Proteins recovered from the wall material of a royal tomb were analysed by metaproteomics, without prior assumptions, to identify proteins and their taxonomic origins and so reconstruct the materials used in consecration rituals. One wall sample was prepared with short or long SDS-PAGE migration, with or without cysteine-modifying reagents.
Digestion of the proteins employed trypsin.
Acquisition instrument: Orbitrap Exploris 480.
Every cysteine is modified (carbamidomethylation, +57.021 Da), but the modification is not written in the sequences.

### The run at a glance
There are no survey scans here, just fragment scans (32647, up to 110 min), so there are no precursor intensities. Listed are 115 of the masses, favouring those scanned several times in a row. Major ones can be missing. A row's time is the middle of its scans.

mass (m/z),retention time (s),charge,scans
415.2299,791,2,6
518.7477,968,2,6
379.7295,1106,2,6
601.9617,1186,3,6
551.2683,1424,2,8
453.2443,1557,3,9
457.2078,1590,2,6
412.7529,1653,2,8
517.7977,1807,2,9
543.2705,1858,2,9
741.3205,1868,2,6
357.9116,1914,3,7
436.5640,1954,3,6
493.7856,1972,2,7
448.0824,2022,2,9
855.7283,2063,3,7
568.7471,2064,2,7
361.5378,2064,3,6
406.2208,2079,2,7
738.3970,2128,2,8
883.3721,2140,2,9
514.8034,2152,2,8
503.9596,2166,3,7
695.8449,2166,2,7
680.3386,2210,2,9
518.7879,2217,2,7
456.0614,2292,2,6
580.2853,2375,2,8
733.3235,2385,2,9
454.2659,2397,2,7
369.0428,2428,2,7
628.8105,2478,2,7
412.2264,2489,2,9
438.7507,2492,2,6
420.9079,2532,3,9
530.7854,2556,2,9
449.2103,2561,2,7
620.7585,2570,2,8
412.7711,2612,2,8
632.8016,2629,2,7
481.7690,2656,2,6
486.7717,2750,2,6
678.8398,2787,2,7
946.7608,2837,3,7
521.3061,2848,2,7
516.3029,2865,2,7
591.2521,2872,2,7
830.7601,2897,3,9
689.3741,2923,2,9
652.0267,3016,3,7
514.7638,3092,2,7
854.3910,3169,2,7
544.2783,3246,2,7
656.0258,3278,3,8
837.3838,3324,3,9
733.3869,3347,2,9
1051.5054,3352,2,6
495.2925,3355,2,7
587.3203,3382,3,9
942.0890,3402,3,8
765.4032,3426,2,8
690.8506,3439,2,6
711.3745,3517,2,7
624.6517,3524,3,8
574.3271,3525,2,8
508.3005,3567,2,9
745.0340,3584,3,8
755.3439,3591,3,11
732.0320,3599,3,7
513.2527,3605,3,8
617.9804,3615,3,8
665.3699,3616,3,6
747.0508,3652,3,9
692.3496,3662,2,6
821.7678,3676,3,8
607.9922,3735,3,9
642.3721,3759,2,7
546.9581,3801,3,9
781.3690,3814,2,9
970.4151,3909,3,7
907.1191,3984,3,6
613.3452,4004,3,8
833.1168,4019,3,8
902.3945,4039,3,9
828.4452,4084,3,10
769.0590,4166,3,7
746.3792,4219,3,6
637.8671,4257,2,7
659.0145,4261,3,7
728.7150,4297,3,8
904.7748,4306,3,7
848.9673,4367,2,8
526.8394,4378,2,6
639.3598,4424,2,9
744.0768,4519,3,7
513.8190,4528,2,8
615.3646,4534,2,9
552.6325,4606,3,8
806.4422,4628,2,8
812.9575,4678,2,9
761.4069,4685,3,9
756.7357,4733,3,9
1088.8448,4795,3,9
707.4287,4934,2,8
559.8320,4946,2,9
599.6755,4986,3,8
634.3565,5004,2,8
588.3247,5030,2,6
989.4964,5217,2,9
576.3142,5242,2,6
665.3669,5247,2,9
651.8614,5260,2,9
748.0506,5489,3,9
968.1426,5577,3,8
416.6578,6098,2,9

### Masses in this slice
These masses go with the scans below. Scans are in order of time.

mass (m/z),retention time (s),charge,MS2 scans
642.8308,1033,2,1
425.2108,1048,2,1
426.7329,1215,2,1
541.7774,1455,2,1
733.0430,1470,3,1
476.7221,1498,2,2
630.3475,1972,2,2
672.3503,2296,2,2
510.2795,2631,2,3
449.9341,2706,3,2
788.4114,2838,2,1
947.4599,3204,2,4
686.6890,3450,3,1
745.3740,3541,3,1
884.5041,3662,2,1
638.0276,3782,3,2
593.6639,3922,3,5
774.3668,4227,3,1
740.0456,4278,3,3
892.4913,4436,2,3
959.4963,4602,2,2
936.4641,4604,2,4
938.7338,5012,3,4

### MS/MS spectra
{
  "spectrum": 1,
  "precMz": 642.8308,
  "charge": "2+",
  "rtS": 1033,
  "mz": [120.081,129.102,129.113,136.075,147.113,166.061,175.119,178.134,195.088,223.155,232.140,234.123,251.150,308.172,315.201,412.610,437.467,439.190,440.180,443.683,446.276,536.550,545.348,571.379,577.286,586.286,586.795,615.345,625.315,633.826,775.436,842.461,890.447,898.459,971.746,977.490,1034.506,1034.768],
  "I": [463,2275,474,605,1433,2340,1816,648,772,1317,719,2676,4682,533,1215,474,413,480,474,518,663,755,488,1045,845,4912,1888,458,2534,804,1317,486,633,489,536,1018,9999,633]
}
Identified fragments: 175.119 is y1 +R, 232.140 is y2 +G, 446.276 is y4 +TI, 545.348 is y5 +V, 775.436 is y7 +TE, 890.447 is y8 +D, 977.490 is y9 +S, 1034.506 is y10 +G, 586.286 is y11^2 +H, 251.150 is b2 +LH, 308.172 is b3 +G, 577.286 is y11-H2O^2, 223.155 is a2, 633.826 is precursor-H2O^2, 195.088 is int(HG), 129.113 is R immonium
Best candidate: LHGSDTEVTIGR 0.99

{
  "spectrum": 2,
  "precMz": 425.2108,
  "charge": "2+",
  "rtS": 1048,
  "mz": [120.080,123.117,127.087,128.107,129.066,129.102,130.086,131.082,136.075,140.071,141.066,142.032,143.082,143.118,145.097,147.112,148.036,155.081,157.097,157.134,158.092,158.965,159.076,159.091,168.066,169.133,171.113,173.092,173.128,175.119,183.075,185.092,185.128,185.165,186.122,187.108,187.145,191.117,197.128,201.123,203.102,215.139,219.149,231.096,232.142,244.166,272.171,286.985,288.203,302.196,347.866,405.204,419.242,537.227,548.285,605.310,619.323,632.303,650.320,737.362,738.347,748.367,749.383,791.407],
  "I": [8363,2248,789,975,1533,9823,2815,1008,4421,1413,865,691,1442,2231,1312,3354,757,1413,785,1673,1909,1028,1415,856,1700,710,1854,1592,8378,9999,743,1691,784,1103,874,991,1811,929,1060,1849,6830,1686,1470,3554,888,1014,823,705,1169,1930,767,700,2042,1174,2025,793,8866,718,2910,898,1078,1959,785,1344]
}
Identified fragments: 175.119 is y1 +R, 288.203 is y2 +L, 419.242 is y3 +M, 548.285 is y4 +E, 619.323 is y5 +A, 748.367 is y6 +E, 231.096 is b2 +TE, 158.092 is y1-NH3, 203.102 is a2
Best candidate: TEAEMLR 0.95

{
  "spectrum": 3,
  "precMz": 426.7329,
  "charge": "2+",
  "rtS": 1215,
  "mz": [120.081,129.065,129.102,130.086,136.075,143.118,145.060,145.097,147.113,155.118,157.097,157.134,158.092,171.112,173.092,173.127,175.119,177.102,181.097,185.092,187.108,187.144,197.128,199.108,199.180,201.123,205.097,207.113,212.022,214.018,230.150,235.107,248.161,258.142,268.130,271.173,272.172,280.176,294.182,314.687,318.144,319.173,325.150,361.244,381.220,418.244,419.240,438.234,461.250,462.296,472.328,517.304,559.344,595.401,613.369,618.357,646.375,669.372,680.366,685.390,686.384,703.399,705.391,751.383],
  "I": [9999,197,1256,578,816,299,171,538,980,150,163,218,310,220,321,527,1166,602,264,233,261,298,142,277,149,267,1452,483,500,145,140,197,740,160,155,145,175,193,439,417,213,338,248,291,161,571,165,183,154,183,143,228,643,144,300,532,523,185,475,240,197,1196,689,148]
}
Identified fragments: 175.119 is y1 +R, 319.173 is y3 +GS, 418.244 is y4 +V, 517.304 is y5 +V, 618.357 is y6 +T, 705.391 is y7 +S, 235.107 is b2 +FS, 158.092 is y1-NH3, 318.144 is b3-H2O, 207.113 is a2, 129.102 is int(VG-CO), 145.060 is int(GS), 157.097 is int(VG), 173.127 is int(TV-CO), 201.123 is int(TV), 120.081 is F immonium
Best candidate: FSTVVGSR 0.90

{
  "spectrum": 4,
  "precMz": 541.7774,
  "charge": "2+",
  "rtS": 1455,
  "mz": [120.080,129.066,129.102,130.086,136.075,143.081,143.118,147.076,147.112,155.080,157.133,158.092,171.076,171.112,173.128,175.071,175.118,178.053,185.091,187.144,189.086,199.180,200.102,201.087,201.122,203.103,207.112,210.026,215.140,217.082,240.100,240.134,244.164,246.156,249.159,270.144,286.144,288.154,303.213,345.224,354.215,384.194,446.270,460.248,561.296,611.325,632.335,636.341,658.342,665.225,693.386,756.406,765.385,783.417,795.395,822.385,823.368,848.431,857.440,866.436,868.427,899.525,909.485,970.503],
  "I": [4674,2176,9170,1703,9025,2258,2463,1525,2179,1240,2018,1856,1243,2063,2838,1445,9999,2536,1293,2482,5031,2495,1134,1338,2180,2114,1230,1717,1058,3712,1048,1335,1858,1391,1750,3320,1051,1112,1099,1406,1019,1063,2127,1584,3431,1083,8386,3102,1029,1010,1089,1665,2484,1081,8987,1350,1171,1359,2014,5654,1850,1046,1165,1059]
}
Identified fragments: 175.118 is y1 +R, 246.156 is y2 +A, 345.224 is y3 +V, 460.248 is y4 +D, 561.296 is y5 +T, 632.335 is y6 +A, 795.395 is y7 +Y, 175.071 is b2 +SS, 288.154 is b3 +L, 158.092 is y1-NH3, 270.144 is b3-H2O, 147.076 is a2, 136.075 is Y immonium
Best candidate: SSLYATDVAR 0.99

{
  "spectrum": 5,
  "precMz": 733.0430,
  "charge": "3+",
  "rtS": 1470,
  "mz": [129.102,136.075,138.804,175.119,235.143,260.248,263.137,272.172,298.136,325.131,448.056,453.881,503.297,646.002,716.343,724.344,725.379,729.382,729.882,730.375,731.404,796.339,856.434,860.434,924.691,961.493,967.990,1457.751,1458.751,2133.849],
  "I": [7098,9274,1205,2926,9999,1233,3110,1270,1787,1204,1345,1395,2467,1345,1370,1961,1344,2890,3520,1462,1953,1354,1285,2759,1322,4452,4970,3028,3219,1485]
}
Identified fragments: 175.119 is y1 +R, 503.297 is y5, 731.404 is y7 +EV, 860.434 is y8 +E, 961.493 is y9 +T, 1457.751 is y14, 729.382 is y14^2, 967.990 is y18^2, 263.137 is b2 +YV, 235.143 is a2, 298.136 is int(PEA), 136.075 is Y immonium, 729.882 is y14^2 isotope, 1458.751 is y14 isotope
Best candidate: YVADYKPEAAKTEEVGTVAR 0.90

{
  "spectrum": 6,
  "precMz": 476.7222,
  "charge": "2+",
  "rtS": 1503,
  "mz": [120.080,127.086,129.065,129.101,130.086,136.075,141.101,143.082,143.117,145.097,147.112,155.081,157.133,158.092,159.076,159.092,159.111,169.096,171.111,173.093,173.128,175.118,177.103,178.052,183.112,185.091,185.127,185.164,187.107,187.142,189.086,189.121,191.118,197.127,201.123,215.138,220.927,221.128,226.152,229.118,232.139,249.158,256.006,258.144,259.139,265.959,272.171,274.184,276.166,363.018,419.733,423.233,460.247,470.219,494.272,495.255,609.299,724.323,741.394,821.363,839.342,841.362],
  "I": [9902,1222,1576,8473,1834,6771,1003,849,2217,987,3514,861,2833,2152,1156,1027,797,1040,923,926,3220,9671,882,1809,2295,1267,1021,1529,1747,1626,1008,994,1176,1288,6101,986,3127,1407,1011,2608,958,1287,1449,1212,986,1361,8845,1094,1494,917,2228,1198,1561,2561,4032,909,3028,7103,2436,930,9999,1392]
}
Identified fragments: 175.118 is y1 +R, 276.166 is y2 +T, 423.233 is y3 +F, 494.272 is y4 +A, 609.299 is y5 +D, 724.323 is y6 +D, 839.342 is y7 +D, 229.118 is b2 +LD, 158.092 is y1-NH3, 259.139 is y2-NH3, 201.123 is a2, 120.080 is F immonium
Best candidate: LDDDAFTR 0.99

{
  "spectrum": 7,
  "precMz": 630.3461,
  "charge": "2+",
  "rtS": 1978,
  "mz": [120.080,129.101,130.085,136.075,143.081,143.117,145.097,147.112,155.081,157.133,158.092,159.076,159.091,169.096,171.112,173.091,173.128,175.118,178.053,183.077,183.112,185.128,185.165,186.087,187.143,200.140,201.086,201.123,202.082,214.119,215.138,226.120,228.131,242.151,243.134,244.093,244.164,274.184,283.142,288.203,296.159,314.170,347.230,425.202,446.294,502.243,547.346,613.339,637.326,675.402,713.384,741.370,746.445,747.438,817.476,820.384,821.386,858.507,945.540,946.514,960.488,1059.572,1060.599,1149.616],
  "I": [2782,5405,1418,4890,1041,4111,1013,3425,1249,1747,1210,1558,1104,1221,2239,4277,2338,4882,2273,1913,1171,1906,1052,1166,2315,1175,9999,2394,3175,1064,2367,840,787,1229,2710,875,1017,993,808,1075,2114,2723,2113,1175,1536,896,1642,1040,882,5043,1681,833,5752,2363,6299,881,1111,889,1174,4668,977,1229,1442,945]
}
Identified fragments: 147.112 is y1 +K, 347.230 is y3 +TV, 446.294 is y4 +V, 547.346 is y5 +T, 675.402 is y7 +GA, 746.445 is y8 +A, 817.476 is y9 +A, 946.514 is y10 +E, 201.086 is b2 +EA, 314.170 is b3 +L, 129.101 is y1-H2O, 130.085 is y1-NH3, 183.077 is b2-H2O, 296.159 is b3-H2O, 425.202 is b4-H2O, 173.091 is a2
Best candidate: EALEAAGATVTVK 0.99

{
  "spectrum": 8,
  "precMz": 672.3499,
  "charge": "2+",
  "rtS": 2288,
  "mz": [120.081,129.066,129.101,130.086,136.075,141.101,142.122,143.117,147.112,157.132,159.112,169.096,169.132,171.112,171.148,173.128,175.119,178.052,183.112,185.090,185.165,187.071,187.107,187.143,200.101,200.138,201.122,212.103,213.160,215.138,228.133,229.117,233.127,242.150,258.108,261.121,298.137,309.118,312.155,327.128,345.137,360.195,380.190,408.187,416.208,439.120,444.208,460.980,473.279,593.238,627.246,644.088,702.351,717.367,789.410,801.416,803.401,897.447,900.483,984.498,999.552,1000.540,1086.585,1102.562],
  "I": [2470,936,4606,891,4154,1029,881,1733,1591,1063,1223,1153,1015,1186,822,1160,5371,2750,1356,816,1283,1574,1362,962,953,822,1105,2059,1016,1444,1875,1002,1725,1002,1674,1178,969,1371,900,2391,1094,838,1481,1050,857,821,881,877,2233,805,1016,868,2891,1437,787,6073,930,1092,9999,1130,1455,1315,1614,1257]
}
Identified fragments: 175.119 is y1 +R, 360.195 is y4 +GGA, 473.279 is y5 +L, 702.351 is y7 +ND, 801.416 is y8 +V, 900.483 is y9 +V, 999.552 is y10 +V, 1086.585 is y11 +S, 187.071 is b2 +EG, 258.108 is b3 +A, 345.137 is b4 +S, 444.208 is b5 +V, 984.498 is b10, 327.128 is b4-H2O, 228.133 is int(LGG)
Best candidate: EGASVVVNDLGGAR 0.99

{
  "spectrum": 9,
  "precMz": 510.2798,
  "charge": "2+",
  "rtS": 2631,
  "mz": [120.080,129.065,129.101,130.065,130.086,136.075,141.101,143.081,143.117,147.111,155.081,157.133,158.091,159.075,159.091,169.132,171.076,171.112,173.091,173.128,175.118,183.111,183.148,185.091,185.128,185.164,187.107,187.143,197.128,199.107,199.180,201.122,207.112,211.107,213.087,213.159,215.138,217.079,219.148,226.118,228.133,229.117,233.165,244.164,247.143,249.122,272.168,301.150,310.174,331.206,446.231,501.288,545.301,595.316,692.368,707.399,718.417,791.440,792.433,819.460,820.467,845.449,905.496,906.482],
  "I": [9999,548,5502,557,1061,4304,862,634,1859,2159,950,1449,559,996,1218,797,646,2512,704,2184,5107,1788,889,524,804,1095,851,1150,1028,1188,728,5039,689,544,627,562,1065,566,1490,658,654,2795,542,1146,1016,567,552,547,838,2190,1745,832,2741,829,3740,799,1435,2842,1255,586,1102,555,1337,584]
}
Identified fragments: 175.118 is y1 +R, 331.206 is y3 +GV, 446.231 is y4 +D, 545.301 is y5 +V, 692.368 is y6 +F, 791.440 is y7 +V, 229.117 is b2 +EV, 158.091 is y1-NH3, 211.107 is b2-H2O, 310.174 is b3-H2O, 201.122 is a2, 120.080 is F immonium
Best candidate: EVVFVDGVR 0.99

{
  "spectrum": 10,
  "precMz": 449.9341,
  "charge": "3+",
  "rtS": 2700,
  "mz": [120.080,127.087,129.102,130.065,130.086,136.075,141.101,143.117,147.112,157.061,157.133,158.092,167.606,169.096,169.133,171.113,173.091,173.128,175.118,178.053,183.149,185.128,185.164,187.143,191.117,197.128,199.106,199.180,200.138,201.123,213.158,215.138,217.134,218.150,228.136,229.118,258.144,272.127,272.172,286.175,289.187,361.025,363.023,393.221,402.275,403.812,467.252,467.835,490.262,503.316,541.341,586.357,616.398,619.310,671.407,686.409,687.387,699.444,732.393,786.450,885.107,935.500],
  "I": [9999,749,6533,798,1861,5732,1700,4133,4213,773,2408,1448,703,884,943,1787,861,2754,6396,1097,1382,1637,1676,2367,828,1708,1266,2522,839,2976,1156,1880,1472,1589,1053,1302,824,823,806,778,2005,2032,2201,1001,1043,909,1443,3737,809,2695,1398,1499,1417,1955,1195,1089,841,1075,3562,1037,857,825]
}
Identified fragments: 147.112 is y1 +K, 218.150 is y2 +A, 289.187 is y3 +A, 402.275 is y4 +L, 503.316 is y5 +T, 616.398 is y6 +L, 490.262 is b4, 619.310 is b5 +E, 732.393 is b6 +L, 129.102 is y1-H2O, 130.086 is y1-NH3, 200.138 is y2-H2O, 201.123 is y2-NH3, 286.175 is int(TLA), 136.075 is Y immonium
Best candidate: KPTYELLTLAAK 0.99

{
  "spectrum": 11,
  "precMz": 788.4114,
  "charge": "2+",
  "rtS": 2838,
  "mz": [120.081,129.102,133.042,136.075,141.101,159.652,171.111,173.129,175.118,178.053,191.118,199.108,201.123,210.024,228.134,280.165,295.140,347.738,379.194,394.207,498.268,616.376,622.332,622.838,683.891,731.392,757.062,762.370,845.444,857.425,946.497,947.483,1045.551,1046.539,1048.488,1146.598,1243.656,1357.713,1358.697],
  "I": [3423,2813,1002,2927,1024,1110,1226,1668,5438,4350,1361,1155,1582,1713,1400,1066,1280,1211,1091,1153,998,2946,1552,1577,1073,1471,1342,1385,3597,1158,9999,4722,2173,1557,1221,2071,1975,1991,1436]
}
Identified fragments: 175.118 is y1 +R, 616.376 is y6, 731.392 is y7 +D, 845.444 is y8 +N, 946.497 is y9 +T, 1045.551 is y10 +V, 1146.598 is y11 +T, 1243.656 is y12 +P, 622.332 is y12^2, 1357.713 is y14 +GG, 191.118 is a2, 171.111 is int(PT-CO), 173.129 is int(TV-CO), 199.108 is int(PT), 201.123 is int(TV), 120.081 is F immonium, 622.838 is y12^2 isotope
Best candidate: AFGGPTVTNDGVTIAR 0.99

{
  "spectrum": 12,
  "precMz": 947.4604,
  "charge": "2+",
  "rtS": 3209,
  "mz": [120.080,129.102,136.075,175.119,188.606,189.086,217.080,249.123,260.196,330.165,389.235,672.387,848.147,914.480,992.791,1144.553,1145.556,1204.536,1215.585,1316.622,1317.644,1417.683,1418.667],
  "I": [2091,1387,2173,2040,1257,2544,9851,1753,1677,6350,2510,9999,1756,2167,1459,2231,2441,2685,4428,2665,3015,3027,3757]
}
Identified fragments: 260.196 is y2 +IK, 389.235 is y3 +E, 672.387 is y6 +PSV, 914.480 is y8 +NQ, 1144.553 is y10 +DD, 1215.585 is y11 +A, 1316.622 is y12 +T, 1417.683 is y13 +T, 217.080 is b2 +SE, 330.165 is b3 +I, 129.102 is y1-H2O, 189.086 is a2, 249.123 is int(FT), 120.080 is F immonium, 1145.556 is y10 isotope
Best candidate: SEIFTTADDNQPSVEIK 0.99

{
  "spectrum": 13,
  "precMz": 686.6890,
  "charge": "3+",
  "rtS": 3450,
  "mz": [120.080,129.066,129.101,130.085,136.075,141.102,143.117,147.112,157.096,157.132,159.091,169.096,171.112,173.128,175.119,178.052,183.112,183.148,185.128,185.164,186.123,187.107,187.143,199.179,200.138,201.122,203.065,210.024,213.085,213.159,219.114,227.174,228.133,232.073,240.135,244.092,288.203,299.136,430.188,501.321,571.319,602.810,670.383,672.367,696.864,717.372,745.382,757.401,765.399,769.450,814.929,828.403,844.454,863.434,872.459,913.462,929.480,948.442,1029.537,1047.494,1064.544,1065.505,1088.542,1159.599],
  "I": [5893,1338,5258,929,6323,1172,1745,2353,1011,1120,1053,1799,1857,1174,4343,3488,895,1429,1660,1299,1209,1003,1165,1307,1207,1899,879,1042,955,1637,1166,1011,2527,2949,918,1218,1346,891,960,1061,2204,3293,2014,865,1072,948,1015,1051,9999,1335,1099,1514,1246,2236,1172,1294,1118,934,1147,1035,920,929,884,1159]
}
Identified fragments: 175.119 is y1 +R, 288.203 is y2 +I, 501.321 is y4 +GR, 602.810 is y11^2, 765.399 is y14^2 +PLD, 814.929 is y15^2 +V, 203.065 is b2 +SD, 430.188 is b4 +LN, 1029.537 is y9-NH3, 863.434 is y16-NH3^2
Best candidate: SDLNVPLDGTTITDDGRIR 0.90

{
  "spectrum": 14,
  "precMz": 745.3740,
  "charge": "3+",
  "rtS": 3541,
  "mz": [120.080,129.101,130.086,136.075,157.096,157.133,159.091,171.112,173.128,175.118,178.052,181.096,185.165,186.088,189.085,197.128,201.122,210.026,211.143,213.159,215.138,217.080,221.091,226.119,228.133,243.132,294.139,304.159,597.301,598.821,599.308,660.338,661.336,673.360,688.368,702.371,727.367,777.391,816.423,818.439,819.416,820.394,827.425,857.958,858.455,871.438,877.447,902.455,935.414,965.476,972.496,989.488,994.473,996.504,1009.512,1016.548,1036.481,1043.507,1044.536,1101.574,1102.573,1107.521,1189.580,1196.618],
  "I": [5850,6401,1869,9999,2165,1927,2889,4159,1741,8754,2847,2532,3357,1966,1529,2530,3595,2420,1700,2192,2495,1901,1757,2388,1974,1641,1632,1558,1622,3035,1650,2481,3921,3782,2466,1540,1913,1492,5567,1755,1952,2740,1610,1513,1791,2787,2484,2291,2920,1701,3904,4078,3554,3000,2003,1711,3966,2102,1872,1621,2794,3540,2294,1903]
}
Identified fragments: 175.118 is y1 +R, 304.159 is y2 +E, 935.414 is y8, 1036.481 is y9 +T, 1107.521 is y10 +A, 661.336 is y12^2 +TL, 211.143 is b2 +IP, 688.368 is b7, 816.423 is b8 +Q, 1043.507 is y10-CH4SO, 996.504 is b10-H2O, 228.133 is int(AVG), 136.075 is Y immonium
Best candidate: IPSAVGYQPTLATEM(+15.99)GGLQER 0.90

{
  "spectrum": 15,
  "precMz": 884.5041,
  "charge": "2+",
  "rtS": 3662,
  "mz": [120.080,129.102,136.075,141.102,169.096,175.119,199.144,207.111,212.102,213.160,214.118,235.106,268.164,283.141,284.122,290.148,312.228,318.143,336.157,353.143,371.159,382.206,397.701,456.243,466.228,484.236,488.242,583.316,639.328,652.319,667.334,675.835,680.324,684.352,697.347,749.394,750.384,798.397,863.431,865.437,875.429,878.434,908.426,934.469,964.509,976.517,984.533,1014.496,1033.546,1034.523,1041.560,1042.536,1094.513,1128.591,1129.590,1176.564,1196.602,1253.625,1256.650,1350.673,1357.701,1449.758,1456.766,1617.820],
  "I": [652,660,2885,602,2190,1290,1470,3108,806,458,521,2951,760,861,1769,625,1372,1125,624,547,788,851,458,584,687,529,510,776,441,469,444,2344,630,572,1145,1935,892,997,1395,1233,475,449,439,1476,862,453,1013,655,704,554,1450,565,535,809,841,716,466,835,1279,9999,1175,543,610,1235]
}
Identified fragments: 175.119 is y1 +R, 984.533 is y10, 1041.560 is y11 +G, 1128.591 is y12 +S, 1256.650 is y14 +GA, 1357.701 is y15 +T, 1456.766 is y16 +V, 199.144 is b2 +VV, 312.228 is b3 +I, 1129.590 is y12 isotope
Best candidate: VVIVTGASGPTGIGIEAAR 0.90

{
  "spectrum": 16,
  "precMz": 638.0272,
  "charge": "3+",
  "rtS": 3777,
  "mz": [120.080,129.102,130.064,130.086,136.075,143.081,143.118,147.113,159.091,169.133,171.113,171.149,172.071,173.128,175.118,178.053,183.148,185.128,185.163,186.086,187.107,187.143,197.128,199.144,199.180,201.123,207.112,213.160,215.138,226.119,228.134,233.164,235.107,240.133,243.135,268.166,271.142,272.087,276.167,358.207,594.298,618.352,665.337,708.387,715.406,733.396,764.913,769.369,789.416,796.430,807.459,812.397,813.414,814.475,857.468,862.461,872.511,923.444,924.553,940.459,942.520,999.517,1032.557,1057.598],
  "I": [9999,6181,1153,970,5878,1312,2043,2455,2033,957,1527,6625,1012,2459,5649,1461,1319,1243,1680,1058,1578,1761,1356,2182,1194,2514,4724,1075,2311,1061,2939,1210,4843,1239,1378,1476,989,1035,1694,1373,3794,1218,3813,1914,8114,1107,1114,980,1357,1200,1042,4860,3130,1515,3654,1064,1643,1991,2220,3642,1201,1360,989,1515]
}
Identified fragments: 175.118 is y1 +R, 276.167 is y2 +T, 618.352 is y6, 715.406 is y7 +P, 358.207 is y7^2, 814.475 is y8 +V, 1057.598 is y10 +DK, 857.468 is y16^2, 199.144 is b2 +VV, 924.553 is y9-H2O, 268.166 is b3-H2O, 171.149 is a2, 226.119 is int(PGA), 159.091 is W immonium
Best candidate: VVSVLNGWDKVPGATITR 0.90

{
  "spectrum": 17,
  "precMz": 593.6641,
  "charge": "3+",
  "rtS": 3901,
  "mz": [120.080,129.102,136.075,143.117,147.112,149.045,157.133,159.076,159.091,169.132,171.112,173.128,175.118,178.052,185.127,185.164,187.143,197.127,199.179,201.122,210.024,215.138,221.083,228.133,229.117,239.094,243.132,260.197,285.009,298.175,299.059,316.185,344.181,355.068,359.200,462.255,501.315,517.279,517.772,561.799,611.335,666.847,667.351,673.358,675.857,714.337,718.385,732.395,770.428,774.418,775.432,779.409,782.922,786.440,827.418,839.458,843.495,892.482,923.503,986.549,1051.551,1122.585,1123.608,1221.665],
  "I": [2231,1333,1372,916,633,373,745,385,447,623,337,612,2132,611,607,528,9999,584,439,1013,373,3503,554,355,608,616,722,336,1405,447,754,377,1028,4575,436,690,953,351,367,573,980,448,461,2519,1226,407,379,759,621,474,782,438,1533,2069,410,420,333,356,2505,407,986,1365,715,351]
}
Identified fragments: 175.118 is y1 +R, 501.315 is y4 +NLV, 673.358 is y6 +GD, 786.440 is y7 +L, 923.503 is y8 +H, 462.255 is y8^2, 1051.551 is y9 +Q, 1122.585 is y10 +A, 561.799 is y10^2, 1221.665 is y11 +V, 611.335 is y11^2, 675.857 is y12^2 +E, 732.395 is y13^2 +L, 782.922 is y14^2 +T, 839.458 is y15^2 +L, 215.138 is b2 +TL, 316.185 is b3 +T, 517.279 is y9-H2O^2, 517.772 is y9-NH3^2, 666.847 is y12-H2O^2, 667.351 is y12-NH3^2, 774.418 is y14-NH3^2, 197.127 is b2-H2O, 298.175 is b3-H2O, 187.143 is a2, 143.117 is int(VA-CO), 171.112 is int(VA), 201.122 is int(EV-CO), 228.133 is int(NL), 229.117 is int(EV), 243.132 is int(LE), 344.181 is int(TLE)
Best candidate: TLTLEVAQHLGDNLVR 0.90

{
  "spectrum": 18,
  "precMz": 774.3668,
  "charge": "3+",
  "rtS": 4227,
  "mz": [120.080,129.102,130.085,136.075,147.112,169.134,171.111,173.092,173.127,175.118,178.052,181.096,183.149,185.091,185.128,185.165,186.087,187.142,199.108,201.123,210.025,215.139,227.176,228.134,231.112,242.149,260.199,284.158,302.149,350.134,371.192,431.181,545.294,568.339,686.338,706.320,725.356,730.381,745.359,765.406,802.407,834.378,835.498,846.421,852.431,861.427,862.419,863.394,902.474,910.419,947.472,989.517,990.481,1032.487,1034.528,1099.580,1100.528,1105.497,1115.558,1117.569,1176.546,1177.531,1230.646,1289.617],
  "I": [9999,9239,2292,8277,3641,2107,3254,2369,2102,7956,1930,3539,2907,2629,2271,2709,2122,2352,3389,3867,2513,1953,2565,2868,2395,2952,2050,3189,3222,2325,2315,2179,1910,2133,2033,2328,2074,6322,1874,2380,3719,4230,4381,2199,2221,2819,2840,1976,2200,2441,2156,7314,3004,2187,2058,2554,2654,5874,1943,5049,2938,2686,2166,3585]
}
Identified fragments: 175.118 is y1 +R, 545.294 is y4 +LQE, 730.381 is y6 +GQ, 861.427 is y7 +M, 990.481 is y8 +E, 1105.497 is y9 +D, 1176.546 is y10 +A, 1289.617 is y11 +L, 706.320 is b7, 834.378 is b8 +Q, 1032.487 is b10 +PT, 228.134 is int(AVG), 371.192 is int(LQE), 136.075 is Y immonium
Best candidate: MPSAVGYQPTLADEMGQLQER 0.99

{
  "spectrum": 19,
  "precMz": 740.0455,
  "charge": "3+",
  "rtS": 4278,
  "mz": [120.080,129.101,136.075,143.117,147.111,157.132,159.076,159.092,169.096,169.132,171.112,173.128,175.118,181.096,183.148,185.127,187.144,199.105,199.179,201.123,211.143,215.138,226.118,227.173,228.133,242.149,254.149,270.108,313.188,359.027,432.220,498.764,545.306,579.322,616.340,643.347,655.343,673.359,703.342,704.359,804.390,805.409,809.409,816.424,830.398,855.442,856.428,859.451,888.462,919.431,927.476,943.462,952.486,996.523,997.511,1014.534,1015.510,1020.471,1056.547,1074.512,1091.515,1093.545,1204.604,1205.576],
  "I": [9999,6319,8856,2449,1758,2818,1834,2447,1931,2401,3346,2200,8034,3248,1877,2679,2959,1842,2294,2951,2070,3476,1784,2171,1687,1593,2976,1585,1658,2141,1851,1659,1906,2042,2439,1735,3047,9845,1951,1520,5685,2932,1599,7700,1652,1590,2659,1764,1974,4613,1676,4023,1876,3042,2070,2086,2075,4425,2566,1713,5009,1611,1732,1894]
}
Against scan 14, this peptide measures about 15.99 Da lighter. Shared peaks include that scan's b2, b8 and y1. Shifted by that mass: that scan's y8 to 919.431, y10 to 1091.515.
Identified fragments: 175.118 is y1 +R, 432.220 is y3 +QE, 545.306 is y4 +L, 919.431 is y8, 1020.471 is y9 +T, 1091.515 is y10 +A, 1204.604 is y11 +L, 211.143 is b2 +IP, 816.424 is b8, 1014.534 is b10 +PT, 996.523 is b10-H2O, 997.511 is b10-NH3, 183.148 is a2, 228.133 is int(AVG), 136.075 is Y immonium
Best candidate: IPSAVGYQPTLATEMGGLQER 0.90

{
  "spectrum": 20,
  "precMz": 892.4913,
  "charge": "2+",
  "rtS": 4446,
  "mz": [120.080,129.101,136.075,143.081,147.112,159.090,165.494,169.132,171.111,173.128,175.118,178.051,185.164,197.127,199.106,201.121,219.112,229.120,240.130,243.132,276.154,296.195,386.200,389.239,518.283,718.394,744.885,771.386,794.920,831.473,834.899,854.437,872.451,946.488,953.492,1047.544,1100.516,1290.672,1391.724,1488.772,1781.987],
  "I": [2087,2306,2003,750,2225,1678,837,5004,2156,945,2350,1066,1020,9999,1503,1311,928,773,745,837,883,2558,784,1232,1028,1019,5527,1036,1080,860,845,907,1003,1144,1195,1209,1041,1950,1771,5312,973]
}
Identified fragments: nothing assigned
Best candidate: none found

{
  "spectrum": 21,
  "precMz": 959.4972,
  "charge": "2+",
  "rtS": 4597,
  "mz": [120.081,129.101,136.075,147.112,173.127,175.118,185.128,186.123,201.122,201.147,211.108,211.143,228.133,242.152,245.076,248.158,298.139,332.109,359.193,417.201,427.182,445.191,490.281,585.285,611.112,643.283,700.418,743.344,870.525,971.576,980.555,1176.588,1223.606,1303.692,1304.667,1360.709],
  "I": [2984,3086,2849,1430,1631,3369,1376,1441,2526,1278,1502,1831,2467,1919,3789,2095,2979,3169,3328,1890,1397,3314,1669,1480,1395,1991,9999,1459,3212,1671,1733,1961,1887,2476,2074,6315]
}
Identified fragments: 147.112 is y1 +K, 248.158 is y2 +T, 490.281 is y4 +IE, 700.418 is y6 +PI, 870.525 is y8 +GL, 971.576 is y9 +T, 1303.692 is y13, 1360.709 is y14 +G, 201.122 is b2 +LS, 445.191 is b4 +DE, 129.101 is y1-H2O, 359.193 is y3-H2O, 298.139 is b3-H2O, 427.182 is b4-H2O, 173.127 is a2, 211.143 is int(LP), 228.133 is int(LGG), 245.076 is int(DE), 332.109 is int(SDE)
Best candidate: LSDELGGGSMTGLPIIETK 0.99

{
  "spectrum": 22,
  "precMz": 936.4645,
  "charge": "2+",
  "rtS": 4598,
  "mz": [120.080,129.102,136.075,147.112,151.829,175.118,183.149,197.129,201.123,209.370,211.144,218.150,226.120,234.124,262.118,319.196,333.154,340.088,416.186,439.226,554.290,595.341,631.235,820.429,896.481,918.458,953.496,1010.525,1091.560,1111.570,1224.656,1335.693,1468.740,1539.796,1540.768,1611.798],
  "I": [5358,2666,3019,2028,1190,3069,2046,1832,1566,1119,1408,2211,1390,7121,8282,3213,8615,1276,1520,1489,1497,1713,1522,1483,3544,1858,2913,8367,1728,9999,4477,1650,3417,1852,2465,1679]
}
Identified fragments: 147.112 is y1 +K, 218.150 is y2 +A, 319.196 is y3 +T, 595.341 is y5 +YL, 896.481 is y8 +PGF, 953.496 is y9 +G, 1010.525 is y10 +G, 1111.570 is y11 +T, 1224.656 is y12 +L, 1468.740 is y14 +DE, 262.118 is b2 +NF, 333.154 is b3 +A, 129.102 is y1-H2O, 201.123 is y2-NH3, 1335.693 is y13-H2O, 631.235 is b6-NH3, 234.124 is a2, 120.080 is F immonium, 136.075 is Y immonium
Best candidate: NFAADELTGGPGFYLTAK 0.99

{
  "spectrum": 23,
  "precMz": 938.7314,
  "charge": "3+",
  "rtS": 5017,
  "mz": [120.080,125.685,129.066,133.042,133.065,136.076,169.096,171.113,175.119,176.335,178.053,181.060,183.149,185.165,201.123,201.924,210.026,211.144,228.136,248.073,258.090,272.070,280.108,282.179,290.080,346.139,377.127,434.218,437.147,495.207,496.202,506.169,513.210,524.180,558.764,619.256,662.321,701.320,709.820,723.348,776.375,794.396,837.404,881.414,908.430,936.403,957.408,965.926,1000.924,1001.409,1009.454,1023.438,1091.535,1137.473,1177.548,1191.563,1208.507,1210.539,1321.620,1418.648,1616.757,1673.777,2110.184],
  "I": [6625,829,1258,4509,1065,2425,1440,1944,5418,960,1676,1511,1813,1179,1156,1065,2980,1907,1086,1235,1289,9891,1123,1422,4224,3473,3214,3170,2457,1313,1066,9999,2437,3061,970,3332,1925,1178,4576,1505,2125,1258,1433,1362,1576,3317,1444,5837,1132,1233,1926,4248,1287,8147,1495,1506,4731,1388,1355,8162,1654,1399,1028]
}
Identified fragments: 175.119 is y1 +R, 434.218 is y3 +CV, 662.321 is y5 +EV, 776.375 is y6 +N, 936.403 is y7 +C, 1023.438 is y8 +S, 1137.473 is y9 +N, 1208.507 is y10 +A, 1321.620 is y11 +L, 1418.648 is y12 +P, 709.820 is y12^2, 1616.757 is y14 +PT, 1673.777 is y15 +G, 837.404 is y15^2, 965.926 is y17^2 +PC, 1009.454 is y18^2 +S, 290.080 is b2 +(+42.01)-SC, 437.147 is b3 +F, 524.180 is b4 +S, 701.320 is y12-NH3^2, 957.408 is y17-NH3^2, 1000.924 is y18-NH3^2, 272.070 is b2-H2O, 506.169 is b4-H2O, 619.256 is b5-H2O, 183.149 is int(PL-CO), 201.123 is int(SL), 211.144 is int(PL), 258.090 is int(PC), 282.179 is int(PLA), 513.210 is int(PCGPT), 120.080 is F immonium, 133.042 is C(cam) immonium
Best candidate: (+42.01)-SCFSLCSPCGPTPLANSCNEVCVR 0.99

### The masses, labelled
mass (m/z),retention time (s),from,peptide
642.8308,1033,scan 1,LHGSDTEVTIGR
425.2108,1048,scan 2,TEAEMLR
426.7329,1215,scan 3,FSTVVGSR
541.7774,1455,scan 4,SSLYATDVAR
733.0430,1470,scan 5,YVADYKPEAAKTEEVGTVAR
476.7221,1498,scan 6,LDDDAFTR
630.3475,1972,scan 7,EALEAAGATVTVK
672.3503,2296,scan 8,EGASVVVNDLGGAR
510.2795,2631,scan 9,EVVFVDGVR
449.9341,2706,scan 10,KPTYELLTLAAK
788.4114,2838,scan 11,AFGGPTVTNDGVTIAR
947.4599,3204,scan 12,SEIFTTADDNQPSVEIK
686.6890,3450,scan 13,SDLNVPLDGTTITDDGRIR
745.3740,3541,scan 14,IPSAVGYQPTLATEM(+15.99)GGLQER
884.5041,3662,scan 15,VVIVTGASGPTGIGIEAAR
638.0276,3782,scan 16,VVSVLNGWDKVPGATITR
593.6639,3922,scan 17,TLTLEVAQHLGDNLVR
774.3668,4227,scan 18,MPSAVGYQPTLADEMGQLQER
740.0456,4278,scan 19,IPSAVGYQPTLATEMGGLQER
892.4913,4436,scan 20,unlabelled
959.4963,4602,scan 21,LSDELGGGSMTGLPIIETK
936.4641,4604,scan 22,NFAADELTGGPGFYLTAK
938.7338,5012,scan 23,(+42.01)-SCFSLCSPCGPTPLANSCNEVCVR